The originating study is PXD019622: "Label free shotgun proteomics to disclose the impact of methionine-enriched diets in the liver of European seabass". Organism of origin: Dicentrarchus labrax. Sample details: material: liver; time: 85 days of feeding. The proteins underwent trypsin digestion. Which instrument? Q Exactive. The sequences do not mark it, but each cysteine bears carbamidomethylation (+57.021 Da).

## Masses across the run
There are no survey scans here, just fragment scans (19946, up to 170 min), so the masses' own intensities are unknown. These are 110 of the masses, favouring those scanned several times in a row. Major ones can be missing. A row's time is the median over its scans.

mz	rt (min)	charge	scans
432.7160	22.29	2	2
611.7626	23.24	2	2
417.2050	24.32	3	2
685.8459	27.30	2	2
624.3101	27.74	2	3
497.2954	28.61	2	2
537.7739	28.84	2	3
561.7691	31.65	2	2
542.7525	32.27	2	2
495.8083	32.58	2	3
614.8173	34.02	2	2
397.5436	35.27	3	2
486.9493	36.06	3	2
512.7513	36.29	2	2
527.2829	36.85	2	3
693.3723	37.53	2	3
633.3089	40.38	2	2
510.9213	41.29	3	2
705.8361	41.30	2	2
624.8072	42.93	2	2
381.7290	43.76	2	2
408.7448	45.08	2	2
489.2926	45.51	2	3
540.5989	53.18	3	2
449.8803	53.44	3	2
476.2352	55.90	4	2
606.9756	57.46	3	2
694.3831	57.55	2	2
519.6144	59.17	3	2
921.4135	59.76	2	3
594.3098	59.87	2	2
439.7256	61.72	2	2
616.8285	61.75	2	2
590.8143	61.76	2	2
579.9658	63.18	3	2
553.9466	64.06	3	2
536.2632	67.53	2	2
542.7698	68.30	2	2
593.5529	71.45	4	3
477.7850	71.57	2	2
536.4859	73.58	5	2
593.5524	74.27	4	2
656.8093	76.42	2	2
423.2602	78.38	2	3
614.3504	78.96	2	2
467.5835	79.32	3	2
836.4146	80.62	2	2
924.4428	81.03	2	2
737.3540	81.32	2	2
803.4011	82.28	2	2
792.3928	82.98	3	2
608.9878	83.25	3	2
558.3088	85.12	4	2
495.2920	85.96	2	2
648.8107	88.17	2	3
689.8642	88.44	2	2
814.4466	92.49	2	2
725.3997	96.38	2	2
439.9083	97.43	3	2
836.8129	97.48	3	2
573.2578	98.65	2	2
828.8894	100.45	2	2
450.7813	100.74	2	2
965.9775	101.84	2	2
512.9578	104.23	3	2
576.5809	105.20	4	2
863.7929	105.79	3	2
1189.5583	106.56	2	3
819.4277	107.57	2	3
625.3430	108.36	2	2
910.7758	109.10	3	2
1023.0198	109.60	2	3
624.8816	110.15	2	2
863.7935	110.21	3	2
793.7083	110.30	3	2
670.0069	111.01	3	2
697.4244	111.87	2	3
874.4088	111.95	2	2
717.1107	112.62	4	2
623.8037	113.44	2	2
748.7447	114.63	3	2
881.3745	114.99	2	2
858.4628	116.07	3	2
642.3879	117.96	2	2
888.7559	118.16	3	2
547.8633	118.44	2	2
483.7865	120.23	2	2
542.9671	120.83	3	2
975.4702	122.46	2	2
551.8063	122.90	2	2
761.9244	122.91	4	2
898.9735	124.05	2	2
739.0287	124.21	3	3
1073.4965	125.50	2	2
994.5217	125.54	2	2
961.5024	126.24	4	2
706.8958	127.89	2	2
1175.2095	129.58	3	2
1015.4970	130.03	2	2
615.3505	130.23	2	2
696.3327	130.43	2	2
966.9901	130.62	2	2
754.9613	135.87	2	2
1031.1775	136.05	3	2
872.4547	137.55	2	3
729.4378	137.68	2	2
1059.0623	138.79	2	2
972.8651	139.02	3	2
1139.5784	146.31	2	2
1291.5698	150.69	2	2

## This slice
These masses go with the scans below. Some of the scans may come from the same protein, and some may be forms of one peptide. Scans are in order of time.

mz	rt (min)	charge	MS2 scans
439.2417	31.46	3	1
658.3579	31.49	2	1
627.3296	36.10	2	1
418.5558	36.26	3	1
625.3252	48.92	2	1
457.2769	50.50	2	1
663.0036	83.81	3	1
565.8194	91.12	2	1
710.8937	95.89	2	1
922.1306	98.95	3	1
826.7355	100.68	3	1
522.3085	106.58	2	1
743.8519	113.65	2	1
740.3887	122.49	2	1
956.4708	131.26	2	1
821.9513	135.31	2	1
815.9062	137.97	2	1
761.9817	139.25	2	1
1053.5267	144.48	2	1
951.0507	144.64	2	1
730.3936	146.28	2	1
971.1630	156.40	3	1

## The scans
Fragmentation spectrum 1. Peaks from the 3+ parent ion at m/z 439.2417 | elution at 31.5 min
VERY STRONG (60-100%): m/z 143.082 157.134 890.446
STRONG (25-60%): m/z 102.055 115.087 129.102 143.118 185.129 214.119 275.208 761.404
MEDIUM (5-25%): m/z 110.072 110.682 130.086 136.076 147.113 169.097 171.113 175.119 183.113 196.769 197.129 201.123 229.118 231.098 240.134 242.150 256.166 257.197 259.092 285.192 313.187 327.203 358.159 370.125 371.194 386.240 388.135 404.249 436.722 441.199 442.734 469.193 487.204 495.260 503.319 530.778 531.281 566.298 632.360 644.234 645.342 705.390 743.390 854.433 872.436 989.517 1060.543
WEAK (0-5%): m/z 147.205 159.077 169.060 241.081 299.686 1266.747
Labelled peaks: 157.13 a(2), 890.45 y(7), 143.08 internal AA, 115.09 internal AA-CO, 185.13 b(2), 143.12 internal AV-CO, 129.10 y(1)-H2O, 214.12 internal AAA, 102.06 immonium E, 275.21 y(2), 761.40 y(6), 872.44 y(7)-H2O, 989.52 y(8), 147.11 y(1), 229.12 internal VE, 503.32 y(4), 404.25 y(3), 171.11 internal AV, 632.36 y(5), 256.17 b(3), 495.26 y(8) 2+, 386.24 y(3)-H2O, 130.09 y(1)-NH3, 1060.54 y(9), 201.12 internal VE-CO, 566.30 y(10) 2+, 242.15 internal AAV, 531.28 y(9) 2+ iso1, 487.20 internal VEEE, 530.78 y(9) 2+, 388.14 internal EEE, 436.72 y(7)-H2O 2+, 259.09 internal EE, 313.19 internal AAAV, 371.19 internal AAVE, 327.20 b(4), 257.20 y(2)-H2O, 358.16 internal VEE, 370.13 internal EEE-H2O, 743.39 y(6)-H2O, 231.10 internal EE-CO, 241.08 internal EE-H2O
Putative peptide: LAAAVEEEVEKK (very high, 99%)
From: S100 calcium binding protein U (A0A8C4GSZ8)

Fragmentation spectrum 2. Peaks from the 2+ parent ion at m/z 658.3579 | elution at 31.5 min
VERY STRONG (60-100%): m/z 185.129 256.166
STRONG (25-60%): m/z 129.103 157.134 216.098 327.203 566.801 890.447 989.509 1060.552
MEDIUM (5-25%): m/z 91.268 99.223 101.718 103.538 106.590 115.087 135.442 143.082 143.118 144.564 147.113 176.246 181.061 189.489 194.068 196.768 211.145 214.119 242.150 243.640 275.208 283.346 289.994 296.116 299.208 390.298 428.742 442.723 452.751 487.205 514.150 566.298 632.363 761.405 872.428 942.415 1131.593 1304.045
Same neutral mass as scan 1, in a different charge state and at about the same time. The peaks in common include that scan's y(1), y(2), y(5), y(6), y(7), y(8), y(9) and y(10) 2+.
Labelled peaks: 185.13 b(2), 256.17 b(3), 157.13 a(2), 890.45 y(7), 989.51 y(8), 129.10 y(1)-H2O, 1060.55 y(9), 327.20 b(4), 275.21 y(2), 566.30 y(10) 2+, 1131.59 y(10), 761.41 y(6), 632.36 y(5), 115.09 internal AA-CO, 299.21 a(4), 214.12 internal AAA, 487.21 internal VEEE, 147.11 y(1), 143.08 internal AA, 242.15 internal AAV
Putative peptide: LAAAVEEEVEKK (very high, 99%)
From: S100 calcium binding protein U (A0A8C4GSZ8)

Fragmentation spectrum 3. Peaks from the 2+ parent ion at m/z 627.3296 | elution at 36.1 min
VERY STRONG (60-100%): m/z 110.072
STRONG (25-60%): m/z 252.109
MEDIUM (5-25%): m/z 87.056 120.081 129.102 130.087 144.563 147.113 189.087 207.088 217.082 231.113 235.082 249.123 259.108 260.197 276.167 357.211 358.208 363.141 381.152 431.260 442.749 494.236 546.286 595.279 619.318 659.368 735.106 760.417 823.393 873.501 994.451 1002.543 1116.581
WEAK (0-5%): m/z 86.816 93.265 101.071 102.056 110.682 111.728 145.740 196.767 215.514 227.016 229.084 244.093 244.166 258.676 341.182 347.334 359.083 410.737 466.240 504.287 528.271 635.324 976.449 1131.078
Labelled peaks: 110.07 immonium H, 252.11 b(2), 147.11 y(1), 431.26 y(4), 760.42 y(7), 129.10 y(1)-H2O, 1116.58 y(10), 235.08 b(2)-NH3, 363.14 b(3)-H2O, 381.15 b(3), 494.24 b(4), 130.09 y(1)-NH3, 994.45 b(9), 1002.54 y(9), 260.20 y(2), 873.50 y(8), 595.28 b(5), 823.39 b(7), 357.21 y(3)-NH3, 546.29 y(5), 659.37 y(6), 87.06 immonium N, 244.09 internal NE, 976.45 b(9)-H2O, 466.24 a(4), 528.27 y(5)-H2O, 102.06 immonium E
Putative peptide: HNEITIDGNLK (very high, 99%)
From: Canalicular multispecific organic anion transporter 1 (abcc2, A0A8P4K7F6)

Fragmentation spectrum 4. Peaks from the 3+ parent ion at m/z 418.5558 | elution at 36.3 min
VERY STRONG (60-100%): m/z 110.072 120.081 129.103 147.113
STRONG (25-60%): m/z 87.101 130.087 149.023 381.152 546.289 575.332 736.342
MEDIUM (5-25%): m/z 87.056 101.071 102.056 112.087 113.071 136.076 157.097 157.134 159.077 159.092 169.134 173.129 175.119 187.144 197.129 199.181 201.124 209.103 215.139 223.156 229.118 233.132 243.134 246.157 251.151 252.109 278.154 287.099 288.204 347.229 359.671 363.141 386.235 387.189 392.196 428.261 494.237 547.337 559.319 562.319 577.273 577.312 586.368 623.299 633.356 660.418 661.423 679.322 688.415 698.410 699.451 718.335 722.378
The same neutral mass as scan 3, in a different charge state and at about the same time. Recurring here: that scan's b(2), b(3), b(4), y(1) and y(5).
Labelled peaks: 110.07 immonium H, 129.10 y(1)-H2O, 147.11 y(1), 130.09 y(1)-NH3, 546.29 y(5), 381.15 b(3), 252.11 b(2), 577.27 b(5)-H2O, 287.10 internal DGN, 102.06 immonium E, 87.06 immonium N, 363.14 b(3)-H2O, 494.24 b(4), 387.19 internal TIDG
Putative peptide: HNEITIDGNLK (very high, 98%)
From: Canalicular multispecific organic anion transporter 1 (abcc2, A0A8P4K7F6)

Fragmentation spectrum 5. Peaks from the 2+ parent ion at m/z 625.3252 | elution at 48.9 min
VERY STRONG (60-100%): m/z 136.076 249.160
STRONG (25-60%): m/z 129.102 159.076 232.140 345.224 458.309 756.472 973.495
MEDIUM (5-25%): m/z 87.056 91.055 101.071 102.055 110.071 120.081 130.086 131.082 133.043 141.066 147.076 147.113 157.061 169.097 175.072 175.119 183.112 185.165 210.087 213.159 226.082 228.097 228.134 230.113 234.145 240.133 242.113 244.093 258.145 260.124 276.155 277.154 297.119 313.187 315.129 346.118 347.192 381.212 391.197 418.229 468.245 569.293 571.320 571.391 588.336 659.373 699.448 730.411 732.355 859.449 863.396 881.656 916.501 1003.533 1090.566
Labelled peaks: 136.08 immonium Y, 249.16 a(2), 129.10 y(1)-H2O, 973.50 y(10), 659.37 y(7), 588.34 y(6), 730.41 y(8), 277.15 b(2), 147.11 y(1), 418.23 y(4), 130.09 y(1)-NH3, 315.13 internal NEA, 102.06 immonium E, 87.06 immonium N, 347.19 y(3), 276.16 y(2), 859.45 y(9), 258.15 y(2)-H2O, 391.20 b(3), 313.19 internal AAGL, 297.12 internal NEA-H2O
Putative peptide: YLNEAAGLAAEK (very high, 99%)
From: 5'-3' exoribonuclease 1 (xrn1, A0A8P4K9E8)

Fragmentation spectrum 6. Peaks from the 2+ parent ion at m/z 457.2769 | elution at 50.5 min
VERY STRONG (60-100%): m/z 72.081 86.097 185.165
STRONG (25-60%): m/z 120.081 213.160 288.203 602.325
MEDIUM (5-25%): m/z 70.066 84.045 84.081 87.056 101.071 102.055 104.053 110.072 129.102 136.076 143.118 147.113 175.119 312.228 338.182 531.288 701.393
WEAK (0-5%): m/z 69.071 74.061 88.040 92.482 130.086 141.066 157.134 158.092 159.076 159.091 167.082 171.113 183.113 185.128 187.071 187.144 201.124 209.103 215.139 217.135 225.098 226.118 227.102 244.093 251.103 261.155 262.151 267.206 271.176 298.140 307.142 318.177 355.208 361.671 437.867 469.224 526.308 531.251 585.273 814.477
Labelled peaks: 86.10 immonium L/I, 72.08 immonium V, 185.17 a(2), 213.16 b(2), 288.20 y(2), 602.33 y(6), 701.39 y(7), 531.29 y(5), 175.12 y(1), 143.12 internal VA-CO, 312.23 b(3), 171.11 internal VA, 159.08 internal AD-CO, 187.07 internal AD, 244.09 internal GAD, 158.09 y(1)-NH3, 814.48 y(8), 271.18 y(2)-NH3, 88.04 immonium D
Putative peptide: VLVAGADLR (very high, 99%)
From: long-chain-fatty-acid--CoA ligase (LOC127352089, A0A8C4ID73)

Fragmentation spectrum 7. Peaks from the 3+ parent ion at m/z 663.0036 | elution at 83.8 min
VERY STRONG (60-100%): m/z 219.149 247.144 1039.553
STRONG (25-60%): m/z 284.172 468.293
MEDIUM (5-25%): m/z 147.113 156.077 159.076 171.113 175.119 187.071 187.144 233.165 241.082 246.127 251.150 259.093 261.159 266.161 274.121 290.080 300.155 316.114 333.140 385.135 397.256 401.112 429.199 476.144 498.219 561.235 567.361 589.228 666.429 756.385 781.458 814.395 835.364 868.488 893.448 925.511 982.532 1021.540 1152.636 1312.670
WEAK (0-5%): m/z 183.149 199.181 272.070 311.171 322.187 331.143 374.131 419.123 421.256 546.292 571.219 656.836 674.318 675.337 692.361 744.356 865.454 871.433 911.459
Labelled peaks: 219.15 a(2), 1039.55 y(11), 247.14 b(2), 284.17 y(2), 468.29 y(4), 982.53 y(10), 567.36 y(5), 187.07 internal GE, 666.43 y(6), 1152.64 y(12), 397.26 y(3), 246.13 internal CI-CO, 316.11 internal GEE, 266.16 y(2)-H2O, 233.17 internal FI-CO, 476.14 internal GEEC, 925.51 y(9), 290.08 internal EC, 147.11 y(1), 171.11 internal IG, 1312.67 y(13), 251.15 internal LH, 868.49 y(8), 300.16 internal IGE, 814.40 y(16) 2+, 781.46 y(7), 1021.54 y(11)-H2O, 274.12 internal CI, 429.20 internal IGEE, 259.09 internal EE, 401.11 internal EEC-H2O, 261.16 internal FI, 835.36 b(7), 159.08 internal GE-CO, 241.08 internal EE-H2O, 419.12 internal EEC, 322.19 internal ALH, 272.07 internal EC-H2O, 546.29 b(5), 656.84 y(13) 2+, 421.26 internal VALH, 331.14 internal CIG, 675.34 b(6)
Putative peptide: VFIGEECIGGGSDVVALHK (very high, 99%)
From: Glutaredoxin-1 (GLRX1, E6ZG15)

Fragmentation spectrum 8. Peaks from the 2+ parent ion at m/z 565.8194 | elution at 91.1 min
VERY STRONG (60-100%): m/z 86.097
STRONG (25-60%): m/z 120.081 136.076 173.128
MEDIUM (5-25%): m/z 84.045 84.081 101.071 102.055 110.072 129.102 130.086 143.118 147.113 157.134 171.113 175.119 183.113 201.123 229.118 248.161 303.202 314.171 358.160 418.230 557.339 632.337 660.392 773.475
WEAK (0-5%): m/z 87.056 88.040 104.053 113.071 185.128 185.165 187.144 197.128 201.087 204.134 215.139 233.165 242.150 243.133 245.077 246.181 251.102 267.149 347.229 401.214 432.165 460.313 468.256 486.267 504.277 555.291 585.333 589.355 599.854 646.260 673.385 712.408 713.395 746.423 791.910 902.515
Labelled peaks: 86.10 immonium L/I, 201.12 a(2), 229.12 b(2), 84.05 immonium E-H2O, 147.11 y(1), 84.08 immonium K-NH3, 129.10 y(1)-H2O, 660.39 y(6), 130.09 y(1)-NH3, 358.16 b(3), 248.16 y(2), 773.48 y(7), 102.06 immonium E, 314.17 internal ELA, 460.31 y(4), 347.23 y(3), 902.52 y(8), 589.36 y(5), 88.04 immonium D
Putative peptide: LDELAELVTK (very high, 99%)
From: Nuclear RNA export factor 1a (A0A8C4DW60)

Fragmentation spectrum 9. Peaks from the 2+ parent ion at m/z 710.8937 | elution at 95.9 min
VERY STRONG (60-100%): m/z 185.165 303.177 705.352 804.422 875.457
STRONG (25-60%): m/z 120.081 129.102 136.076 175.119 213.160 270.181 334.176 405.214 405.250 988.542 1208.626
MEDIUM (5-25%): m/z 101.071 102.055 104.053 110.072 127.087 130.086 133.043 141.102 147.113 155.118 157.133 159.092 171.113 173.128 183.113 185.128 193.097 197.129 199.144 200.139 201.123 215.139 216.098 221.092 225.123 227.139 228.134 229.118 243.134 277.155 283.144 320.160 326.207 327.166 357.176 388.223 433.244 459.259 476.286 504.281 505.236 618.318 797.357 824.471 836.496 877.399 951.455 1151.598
Labelled peaks: 303.18 y(2), 185.17 a(2), 875.46 y(8), 705.35 y(6), 804.42 y(7), 988.54 y(9), 136.08 immonium Y, 213.16 b(2), 1208.63 y(11), 405.25 a(4), 334.18 internal GYL, 175.12 y(1), 270.18 b(3), 405.21 internal GYLA, 618.32 y(5), 505.24 y(4), 201.12 internal SL, 320.16 internal VGY, 433.24 b(4), 101.07 immonium Q, 221.09 internal GY, 183.11 internal SL-H2O, 193.10 internal GY-CO, 185.13 internal LA, 157.13 internal LA-CO, 1151.60 y(10), 173.13 internal SL-CO, 277.16 internal YL, 171.11 internal AV
Putative peptide: LVGYLAVSLSDQR (very high, 99%)
From: S100 calcium binding protein U (A0A8C4GSZ8)

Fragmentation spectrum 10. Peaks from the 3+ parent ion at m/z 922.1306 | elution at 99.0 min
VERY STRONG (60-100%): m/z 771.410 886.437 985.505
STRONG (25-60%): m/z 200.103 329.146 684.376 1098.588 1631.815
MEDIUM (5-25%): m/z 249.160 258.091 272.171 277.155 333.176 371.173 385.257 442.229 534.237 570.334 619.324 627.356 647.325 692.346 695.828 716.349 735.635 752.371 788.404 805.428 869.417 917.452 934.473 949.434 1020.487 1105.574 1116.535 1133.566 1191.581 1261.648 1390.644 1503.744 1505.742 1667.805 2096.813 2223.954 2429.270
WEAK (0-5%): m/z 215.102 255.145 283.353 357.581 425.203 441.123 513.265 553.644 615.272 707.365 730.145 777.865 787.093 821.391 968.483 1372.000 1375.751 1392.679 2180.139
Labelled peaks: 886.44 y(9), 771.41 y(8), 985.51 y(10), 200.10 b(2), 1098.59 y(11), 329.15 b(3), 1631.82 y(15), 684.38 y(7), 1261.65 y(12), 1133.57 b(10), 272.17 y(2), 627.36 y(6), 695.83 b(12) 2+, 258.09 internal PC, 277.16 y(5)-NH3 2+, 442.23 b(4), 1020.49 b(9), 1116.54 b(10)-NH3, 371.17 internal LPC, 1390.64 b(12), 752.37 b(13) 2+, 869.42 y(9)-NH3, 570.33 y(5), 647.33 internal PCIYL, 534.24 internal PCIY, 385.26 y(3), 1105.57 a(10), 1503.74 b(13), 968.48 y(10)-NH3, 425.20 b(4)-NH3, 215.10 internal VD, 255.15 y(2)-NH3, 513.27 b(5)
Putative peptide: AQEIAQQNHLPCIYLVDSGGANLPR (very high, 99%)
From: Methylcrotonoyl-CoA carboxylase beta chain, mitochondrial (mccc2, A0A8C4H512)

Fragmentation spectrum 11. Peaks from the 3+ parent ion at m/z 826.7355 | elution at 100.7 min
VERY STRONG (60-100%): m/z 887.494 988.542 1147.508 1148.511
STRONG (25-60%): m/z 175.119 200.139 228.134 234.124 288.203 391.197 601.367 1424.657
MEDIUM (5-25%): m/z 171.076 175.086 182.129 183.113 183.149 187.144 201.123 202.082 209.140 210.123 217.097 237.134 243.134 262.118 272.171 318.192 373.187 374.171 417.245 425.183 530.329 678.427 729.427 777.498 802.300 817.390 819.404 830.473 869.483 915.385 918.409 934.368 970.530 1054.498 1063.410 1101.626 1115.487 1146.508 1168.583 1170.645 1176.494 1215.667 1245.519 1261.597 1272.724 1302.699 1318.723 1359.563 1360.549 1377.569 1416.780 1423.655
Labelled peaks: 887.49 y(8), 988.54 y(9), 234.12 a(2), 288.20 y(2), 175.12 y(1), 601.37 y(5), 729.43 y(6), 262.12 b(2), 183.11 internal LS-H2O, 830.47 y(7), 1063.41 b(8), 417.25 y(3), 530.33 y(4), 1176.49 b(9), 970.53 y(9)-H2O, 1245.52 b(10)-H2O, 1377.57 b(11), 1101.63 y(10), 1215.67 y(11), 201.12 internal LS, 869.48 y(8)-H2O, 202.08 internal SN, 934.37 b(7), 243.13 internal EL, 1360.55 b(11)-NH3, 1302.70 y(12), 425.18 b(3), 1359.56 b(11)-H2O
Putative peptide: NFYNEHEELSNLTGTQALELR (very high, 99%)
From: ATP-dependent RNA helicase DDX42 (ddx42, A0A8C4EWL4)
Another precursor seems to contribute: QVYLPMSYCYAVR (2+, m/z 825.39): 228.13 b(2), 391.20 b(3), 819.40 b(7), 918.41 y(7), 1146.51 y(9)

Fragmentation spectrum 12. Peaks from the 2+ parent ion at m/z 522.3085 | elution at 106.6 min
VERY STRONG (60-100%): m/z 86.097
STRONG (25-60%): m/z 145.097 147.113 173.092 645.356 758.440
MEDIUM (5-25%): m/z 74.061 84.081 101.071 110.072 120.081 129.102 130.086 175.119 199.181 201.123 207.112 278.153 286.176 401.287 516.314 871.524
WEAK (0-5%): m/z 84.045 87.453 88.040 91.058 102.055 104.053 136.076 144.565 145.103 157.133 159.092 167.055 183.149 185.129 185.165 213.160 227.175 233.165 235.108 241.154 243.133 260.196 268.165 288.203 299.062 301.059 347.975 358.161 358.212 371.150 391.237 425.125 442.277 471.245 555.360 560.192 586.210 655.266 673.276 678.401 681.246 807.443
Labelled peaks: 86.10 immonium L/I, 758.44 y(6), 173.09 b(2), 145.10 a(2), 645.36 y(5), 175.12 y(1), 401.29 y(3), 199.18 internal IL-CO, 516.31 y(4), 286.18 b(3), 871.52 y(7), 74.06 a(1), 157.13 internal AI-CO, 227.18 internal IL, 471.25 internal ILED, 358.16 internal LED, 84.05 immonium E-H2O, 102.06 immonium E, 268.17 b(3)-H2O, 88.04 immonium D, 288.20 y(2), 243.13 internal LE, 185.13 internal AI
Putative peptide: TAILEDILR (very high, 99%)
From: Arachidonate--CoA ligase (acsl1a, A0A8C4E426)

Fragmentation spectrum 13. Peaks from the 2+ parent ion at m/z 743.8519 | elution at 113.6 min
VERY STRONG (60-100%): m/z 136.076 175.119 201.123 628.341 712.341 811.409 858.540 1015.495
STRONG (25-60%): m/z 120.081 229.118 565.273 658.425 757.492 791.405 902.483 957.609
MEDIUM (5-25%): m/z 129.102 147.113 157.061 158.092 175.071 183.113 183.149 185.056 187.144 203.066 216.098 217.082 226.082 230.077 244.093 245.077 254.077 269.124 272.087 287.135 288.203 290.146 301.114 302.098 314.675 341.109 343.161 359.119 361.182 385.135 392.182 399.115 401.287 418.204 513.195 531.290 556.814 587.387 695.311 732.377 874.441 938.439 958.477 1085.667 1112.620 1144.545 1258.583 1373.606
Labelled peaks: 712.34 y(5), 175.12 y(1), 811.41 y(6), 1015.50 y(8), 201.12 a(2), 229.12 b(2), 565.27 y(4), 120.08 immonium F, 958.48 y(7), 343.16 b(3), 359.12 internal DNE, 418.20 y(3), 290.15 y(2), 1258.58 y(10), 301.11 internal NEG, 1144.55 y(9), 1373.61 y(11), 341.11 internal DNE-H2O, 158.09 y(1)-NH3, 695.31 y(5)-NH3
Putative peptide: IDNEGFVFFQDR (very high, 99%)
From: long-chain-fatty-acid--CoA ligase (LOC127352089, A0A8C4ID73)

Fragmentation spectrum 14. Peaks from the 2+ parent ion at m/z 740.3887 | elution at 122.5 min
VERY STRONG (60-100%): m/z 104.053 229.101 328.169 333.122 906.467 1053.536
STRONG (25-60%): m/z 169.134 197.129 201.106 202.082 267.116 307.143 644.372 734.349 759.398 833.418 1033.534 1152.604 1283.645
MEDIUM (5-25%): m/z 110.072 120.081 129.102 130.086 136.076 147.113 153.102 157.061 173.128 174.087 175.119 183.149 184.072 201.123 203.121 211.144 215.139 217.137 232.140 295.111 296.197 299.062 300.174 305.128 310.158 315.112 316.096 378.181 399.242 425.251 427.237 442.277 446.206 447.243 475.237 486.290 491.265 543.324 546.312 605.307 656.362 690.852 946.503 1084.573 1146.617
Labelled peaks: 1053.54 y(9), 104.05 immonium M, 328.17 b(3), 229.10 internal PM, 906.47 y(8), 644.37 y(6), 197.13 b(2), 759.40 y(7), 1152.60 y(10), 201.11 internal PM-CO, 169.13 a(2), 1283.65 y(11), 442.28 y(4), 120.08 immonium F, 427.24 b(4), 399.24 a(4), 475.24 internal PMVF, 175.12 y(1), 310.16 b(3)-H2O, 690.85 y(12) 2+, 543.32 y(5), 183.15 internal PI-CO, 425.25 y(4)-NH3, 211.14 internal PI, 232.14 y(2), 300.17 a(3)
Putative peptide: VPMVFFDTTPIGR (very high, 99%)
From: Canalicular multispecific organic anion transporter 1 (abcc2, A0A8P4K7F6)
Another precursor seems to contribute: NSMISLVENLACK (2+, m/z 739.87): 147.11 y(1), 202.08 b(2), 307.14 y(2), 333.12 b(3), 378.18 y(3), 446.21 b(4), 491.27 y(4), 605.31 y(5), 734.35 y(6), 833.42 y(7), 946.50 y(8), 1033.53 y(9), 1146.62 y(10)

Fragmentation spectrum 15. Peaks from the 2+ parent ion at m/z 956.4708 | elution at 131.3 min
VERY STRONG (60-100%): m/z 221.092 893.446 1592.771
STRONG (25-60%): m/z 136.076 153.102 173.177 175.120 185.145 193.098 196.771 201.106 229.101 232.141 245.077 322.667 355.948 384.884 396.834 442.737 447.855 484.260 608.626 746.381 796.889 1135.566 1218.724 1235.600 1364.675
Labelled peaks: 1592.77 y(14), 893.45 y(8), 221.09 b(2), 136.08 immonium Y, 193.10 a(2), 1364.68 y(12), 746.38 y(7), 232.14 y(2), 1135.57 y(10), 201.11 internal PM-CO, 796.89 y(14) 2+, 229.10 internal PM, 175.12 y(1)
Putative peptide: GYVPMTQEIFNSIAEGR (very high, 99%)
From: long-chain-fatty-acid--CoA ligase (LOC127352089, A0A8C4ID73)

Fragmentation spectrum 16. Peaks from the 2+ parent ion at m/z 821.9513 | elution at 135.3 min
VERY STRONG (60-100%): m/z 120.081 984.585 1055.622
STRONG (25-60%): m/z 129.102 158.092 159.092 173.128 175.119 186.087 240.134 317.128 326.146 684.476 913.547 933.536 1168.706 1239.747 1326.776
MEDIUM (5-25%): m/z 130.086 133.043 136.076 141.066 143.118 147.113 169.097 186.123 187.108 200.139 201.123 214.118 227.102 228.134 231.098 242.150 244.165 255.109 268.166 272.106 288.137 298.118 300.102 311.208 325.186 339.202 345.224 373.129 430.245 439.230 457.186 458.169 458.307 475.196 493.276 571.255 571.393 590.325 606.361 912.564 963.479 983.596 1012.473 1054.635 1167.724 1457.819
Labelled peaks: no assignments
Putative peptide: not identified

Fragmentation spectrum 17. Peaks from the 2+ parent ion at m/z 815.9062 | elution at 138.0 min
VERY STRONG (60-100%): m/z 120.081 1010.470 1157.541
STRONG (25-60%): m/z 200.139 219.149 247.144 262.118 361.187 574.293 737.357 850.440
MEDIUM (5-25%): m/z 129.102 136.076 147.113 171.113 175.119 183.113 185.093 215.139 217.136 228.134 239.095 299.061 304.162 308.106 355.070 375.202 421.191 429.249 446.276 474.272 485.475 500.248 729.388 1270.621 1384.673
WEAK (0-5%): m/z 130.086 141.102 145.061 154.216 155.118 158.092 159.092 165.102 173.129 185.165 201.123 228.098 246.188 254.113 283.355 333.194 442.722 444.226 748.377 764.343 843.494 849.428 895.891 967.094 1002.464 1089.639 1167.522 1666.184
Labelled peaks: 1157.54 y(9), 120.08 immonium F, 1010.47 y(8), 361.19 b(3), 737.36 y(6), 219.15 a(2), 247.14 b(2), 850.44 y(7), 574.29 y(5), 200.14 internal NI-CO, 262.12 internal FN, 175.12 y(1), 1384.67 y(11), 1270.62 y(10), 136.08 immonium Y, 446.28 a(4), 474.27 b(4), 375.20 internal FNI, 228.13 internal NI, 500.25 y(4)-NH3, 308.11 internal FC, 421.19 internal IFC, 304.16 y(2), 764.34 b(6)-NH3, 158.09 y(1)-NH3, 333.19 a(3)
Putative peptide: VFNIFCLYGNVER (very high, 99%)
From: RRM domain-containing protein (LOC127362630, A0A8C4HIL3)

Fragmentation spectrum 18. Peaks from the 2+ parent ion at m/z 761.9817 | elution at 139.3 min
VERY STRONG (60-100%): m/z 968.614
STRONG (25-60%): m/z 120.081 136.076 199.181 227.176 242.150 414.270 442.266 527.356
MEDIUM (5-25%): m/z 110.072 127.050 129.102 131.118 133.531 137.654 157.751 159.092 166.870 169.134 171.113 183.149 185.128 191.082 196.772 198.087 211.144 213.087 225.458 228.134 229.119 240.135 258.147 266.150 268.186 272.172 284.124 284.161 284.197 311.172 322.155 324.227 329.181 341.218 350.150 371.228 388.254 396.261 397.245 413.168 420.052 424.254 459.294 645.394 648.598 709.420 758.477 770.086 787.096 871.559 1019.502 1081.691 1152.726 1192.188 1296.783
Labelled peaks: 968.61 y(9), 199.18 a(2), 227.18 b(2), 414.27 a(5), 442.27 b(5), 1296.78 y(13), 1081.69 y(10), 329.18 internal LGSA, 129.10 y(1)-H2O, 645.39 y(6), 424.25 b(5)-H2O, 324.23 internal LPL, 371.23 b(4), 284.20 b(3), 459.29 y(4), 871.56 y(8), 240.14 internal LGS-H2O, 1152.73 y(11), 258.15 internal LGS, 388.25 y(3), 758.48 y(7)
Putative peptide: LLGSALPLLSVAQLK (very high, 99%)
From: Myb-binding protein 1A (mybbp1a, A0A8C4F7H1)

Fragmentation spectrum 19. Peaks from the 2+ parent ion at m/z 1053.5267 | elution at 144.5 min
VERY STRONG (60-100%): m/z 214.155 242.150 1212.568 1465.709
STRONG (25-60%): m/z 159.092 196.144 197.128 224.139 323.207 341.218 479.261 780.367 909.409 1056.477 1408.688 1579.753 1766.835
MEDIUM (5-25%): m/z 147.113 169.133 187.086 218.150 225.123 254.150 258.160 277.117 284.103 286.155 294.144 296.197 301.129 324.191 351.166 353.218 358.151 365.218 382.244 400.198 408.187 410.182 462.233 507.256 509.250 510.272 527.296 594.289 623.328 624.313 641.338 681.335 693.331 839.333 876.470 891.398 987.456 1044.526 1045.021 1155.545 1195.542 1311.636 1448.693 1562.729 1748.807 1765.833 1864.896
Labelled peaks: 214.16 a(2), 242.15 b(2), 1465.71 y(13), 1212.57 y(10), 159.09 immonium W, 341.22 b(3), 1056.48 y(8), 780.37 y(6), 1408.69 y(12), 323.21 b(3)-H2O, 197.13 internal PV, 1579.75 y(14), 479.26 y(4), 224.14 b(2)-H2O, 909.41 y(7), 1766.84 y(15) iso1, 286.16 internal VW, 594.29 y(5), 681.34 b(6)-NH3, 1765.83 y(15), 169.13 internal PV-CO, 301.13 internal WN, 1155.55 y(9), 218.15 y(2), 324.19 b(3)-NH3, 510.27 b(4)-NH3, 365.22 y(3), 1562.73 y(14)-NH3, 1045.02 prec-NH3 2+, 147.11 y(1), 225.12 b(2)-NH3, 358.15 internal WNG, 400.20 internal VWN, 1864.90 y(16), 254.15 internal GPV, 1311.64 y(11), 258.16 internal VW-CO, 527.30 b(4), 1448.69 y(13)-NH3, 1748.81 y(15)-NH3, 462.23 y(4)-NH3, 623.33 b(5)-H2O, 876.47 b(8)-H2O, 1044.53 prec-H2O 2+, 353.22 internal PVGV, 641.34 b(5), 624.31 b(5)-NH3, 891.40 y(7)-H2O, 277.12 internal FE, 1195.54 y(10)-NH3
Putative peptide: QIVWNGPVGVFEWDNFAK (very high, 99%)
From: Phosphoglycerate kinase (pgk1, A0A8C4IFY6)

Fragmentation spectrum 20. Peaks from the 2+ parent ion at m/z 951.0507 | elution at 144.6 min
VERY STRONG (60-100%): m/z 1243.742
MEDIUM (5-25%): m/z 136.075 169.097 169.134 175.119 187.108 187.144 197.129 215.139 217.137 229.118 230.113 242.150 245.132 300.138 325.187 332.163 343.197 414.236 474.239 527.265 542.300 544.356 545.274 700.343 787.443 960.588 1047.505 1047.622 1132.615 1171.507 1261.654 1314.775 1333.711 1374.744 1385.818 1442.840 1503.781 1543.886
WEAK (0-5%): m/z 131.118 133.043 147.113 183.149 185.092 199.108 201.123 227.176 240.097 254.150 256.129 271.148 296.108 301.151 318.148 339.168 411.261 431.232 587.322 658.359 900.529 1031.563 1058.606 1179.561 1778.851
Labelled peaks: 1243.74 y(11), 217.14 a(2), 1314.78 y(12), 175.12 y(1), 245.13 b(2), 230.11 internal TGA, 1047.62 y(9), 1442.84 y(14), 169.13 internal PV-CO, 960.59 y(8), 1543.89 y(15), 343.20 internal ITGA, 215.14 internal IT, 1385.82 y(13), 187.14 internal IT-CO, 169.10 internal AP, 187.11 internal VS, 197.13 internal PV, 185.09 internal SP, 301.15 internal TGAA, 587.32 b(6), 658.36 b(7), 199.11 internal PT, 227.18 internal IL
Putative peptide: LMITGAAPVSPTILTFLR (very high, 99%)
From: Arachidonate--CoA ligase (acsl1a, A0A8C4E426)

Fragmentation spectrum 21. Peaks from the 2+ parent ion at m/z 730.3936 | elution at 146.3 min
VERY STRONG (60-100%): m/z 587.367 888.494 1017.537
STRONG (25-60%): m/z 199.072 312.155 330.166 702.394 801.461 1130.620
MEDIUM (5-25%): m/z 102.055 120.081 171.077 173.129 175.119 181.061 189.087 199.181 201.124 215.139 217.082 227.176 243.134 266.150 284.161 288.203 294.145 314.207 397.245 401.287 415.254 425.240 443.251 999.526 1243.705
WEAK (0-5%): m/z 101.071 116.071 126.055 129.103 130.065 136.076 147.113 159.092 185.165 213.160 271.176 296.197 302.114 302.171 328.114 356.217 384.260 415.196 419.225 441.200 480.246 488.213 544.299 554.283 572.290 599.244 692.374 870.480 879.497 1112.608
Labelled peaks: 888.49 y(7), 1017.54 y(8), 587.37 y(4), 312.16 b(3)-H2O, 1130.62 y(9), 702.39 y(5), 199.07 b(2)-H2O, 330.17 b(3), 801.46 y(6), 175.12 y(1), 217.08 b(2), 243.13 internal LE, 999.53 y(8)-H2O, 199.18 internal LL-CO, 425.24 b(4)-H2O, 288.20 y(2), 227.18 internal LL, 401.29 y(3), 201.12 internal SL, 215.14 internal LE-CO, 189.09 a(2), 173.13 internal SL-CO, 102.06 a(1), 443.25 b(4), 314.21 internal SLL, 415.25 a(4), 1243.71 y(10), 159.09 immonium W, 870.48 y(7)-H2O, 554.28 b(5)-H2O, 415.20 internal DWL, 271.18 y(2)-NH3, 384.26 y(3)-NH3, 488.21 internal SVDW, 302.11 internal DW, 572.29 b(5), 356.22 internal LLE, 296.20 internal SLL-H2O, 544.30 a(5), 1112.61 y(9)-H2O, 302.17 a(3)
Putative peptide: ESLLESVDWLIR (very high, 99%)
From: Complement component 5 (A0A8P4K0Z8)

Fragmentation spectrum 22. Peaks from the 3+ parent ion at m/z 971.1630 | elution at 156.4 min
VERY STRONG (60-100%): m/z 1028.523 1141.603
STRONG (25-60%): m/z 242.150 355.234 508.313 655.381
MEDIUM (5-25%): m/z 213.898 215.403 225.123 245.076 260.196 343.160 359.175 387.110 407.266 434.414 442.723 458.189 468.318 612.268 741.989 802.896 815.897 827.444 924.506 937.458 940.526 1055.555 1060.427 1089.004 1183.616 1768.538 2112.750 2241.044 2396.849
Labelled peaks: 1028.52 y(10), 1141.60 y(11), 355.23 b(3), 242.15 b(2), 508.31 y(4), 655.38 y(5), 245.08 internal DE, 1183.62 b(10), 407.27 y(3), 468.32 b(4), 458.19 internal DQVD, 260.20 y(2), 1055.56 b(9), 827.44 b(7), 343.16 internal DQV, 940.53 b(8), 225.12 b(2)-NH3, 359.18 internal NML
Putative peptide: IQLINNMLDQVDEMIIGGGMAFTFLK (very high, 99%)
From: Phosphoglycerate kinase (pgk1, A0A8C4IFY6)

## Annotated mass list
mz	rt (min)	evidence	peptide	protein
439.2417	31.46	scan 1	LAAAVEEEVEKK	S100 calcium binding protein U (A0A8C4GSZ8)
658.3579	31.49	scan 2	LAAAVEEEVEKK	S100 calcium binding protein U (A0A8C4GSZ8)
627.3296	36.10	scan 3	HNEITIDGNLK	abcc2
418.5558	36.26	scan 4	HNEITIDGNLK	abcc2
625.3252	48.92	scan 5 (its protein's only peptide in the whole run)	YLNEAAGLAAEK	xrn1 (rests on one peptide)
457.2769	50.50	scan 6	VLVAGADLR	long-chain-fatty-acid--CoA ligase (A0A8C4ID73)
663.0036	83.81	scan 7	VFIGEECIGGGSDVVALHK	GLRX1
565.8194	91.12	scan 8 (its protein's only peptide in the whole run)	LDELAELVTK	Nuclear RNA export factor 1a (A0A8C4DW60) (rests on one peptide)
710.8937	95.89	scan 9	LVGYLAVSLSDQR	S100 calcium binding protein U (A0A8C4GSZ8)
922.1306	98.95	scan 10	AQEIAQQNHLPCIYLVDSGGANLPR	mccc2
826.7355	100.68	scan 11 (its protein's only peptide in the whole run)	NFYNEHEELSNLTGTQALELR	ddx42 (rests on one peptide)
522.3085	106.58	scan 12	TAILEDILR	acsl1a
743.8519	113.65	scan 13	IDNEGFVFFQDR	long-chain-fatty-acid--CoA ligase (A0A8C4ID73)
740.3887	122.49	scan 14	VPMVFFDTTPIGR	abcc2
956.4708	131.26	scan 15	GYVPMTQEIFNSIAEGR	long-chain-fatty-acid--CoA ligase (A0A8C4ID73)
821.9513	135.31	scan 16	unlabelled	-
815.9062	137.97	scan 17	VFNIFCLYGNVER	RRM domain-containing protein (A0A8C4HIL3)
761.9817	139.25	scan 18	LLGSALPLLSVAQLK	mybbp1a
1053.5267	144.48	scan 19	QIVWNGPVGVFEWDNFAK	pgk1
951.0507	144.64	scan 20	LMITGAAPVSPTILTFLR	acsl1a
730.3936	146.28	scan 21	ESLLESVDWLIR	Complement component 5 (A0A8P4K0Z8)
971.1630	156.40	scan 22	IQLINNMLDQVDEMIIGGGMAFTFLK	pgk1

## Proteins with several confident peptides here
- Scans 1, 2 and 9: 2 peptides of S100 calcium binding protein U (A0A8C4GSZ8). These scans cover residues 160-172 and 309-320 of its 326 residues.
- Scans 3, 4 and 14: 2 peptides of Canalicular multispecific organic anion transporter 1 (abcc2, A0A8P4K7F6). These scans cover residues 1103-1115 and 1221-1231 of its 1581 residues.
- Scans 6, 13 and 15: 3 peptides of long-chain-fatty-acid--CoA ligase (LOC127352089, A0A8C4ID73). These scans cover residues 155-163, 470-481 and 601-617 of its 620 residues.
- Scans 12 and 20: 2 peptides of Arachidonate--CoA ligase (acsl1a, A0A8C4E426). These scans cover residues 444-461 and 646-654 of its 712 residues.
- Scans 19 and 22: 2 peptides of Phosphoglycerate kinase (pgk1, A0A8C4IFY6). These scans cover residues 222-247 and 334-351 of its 418 residues.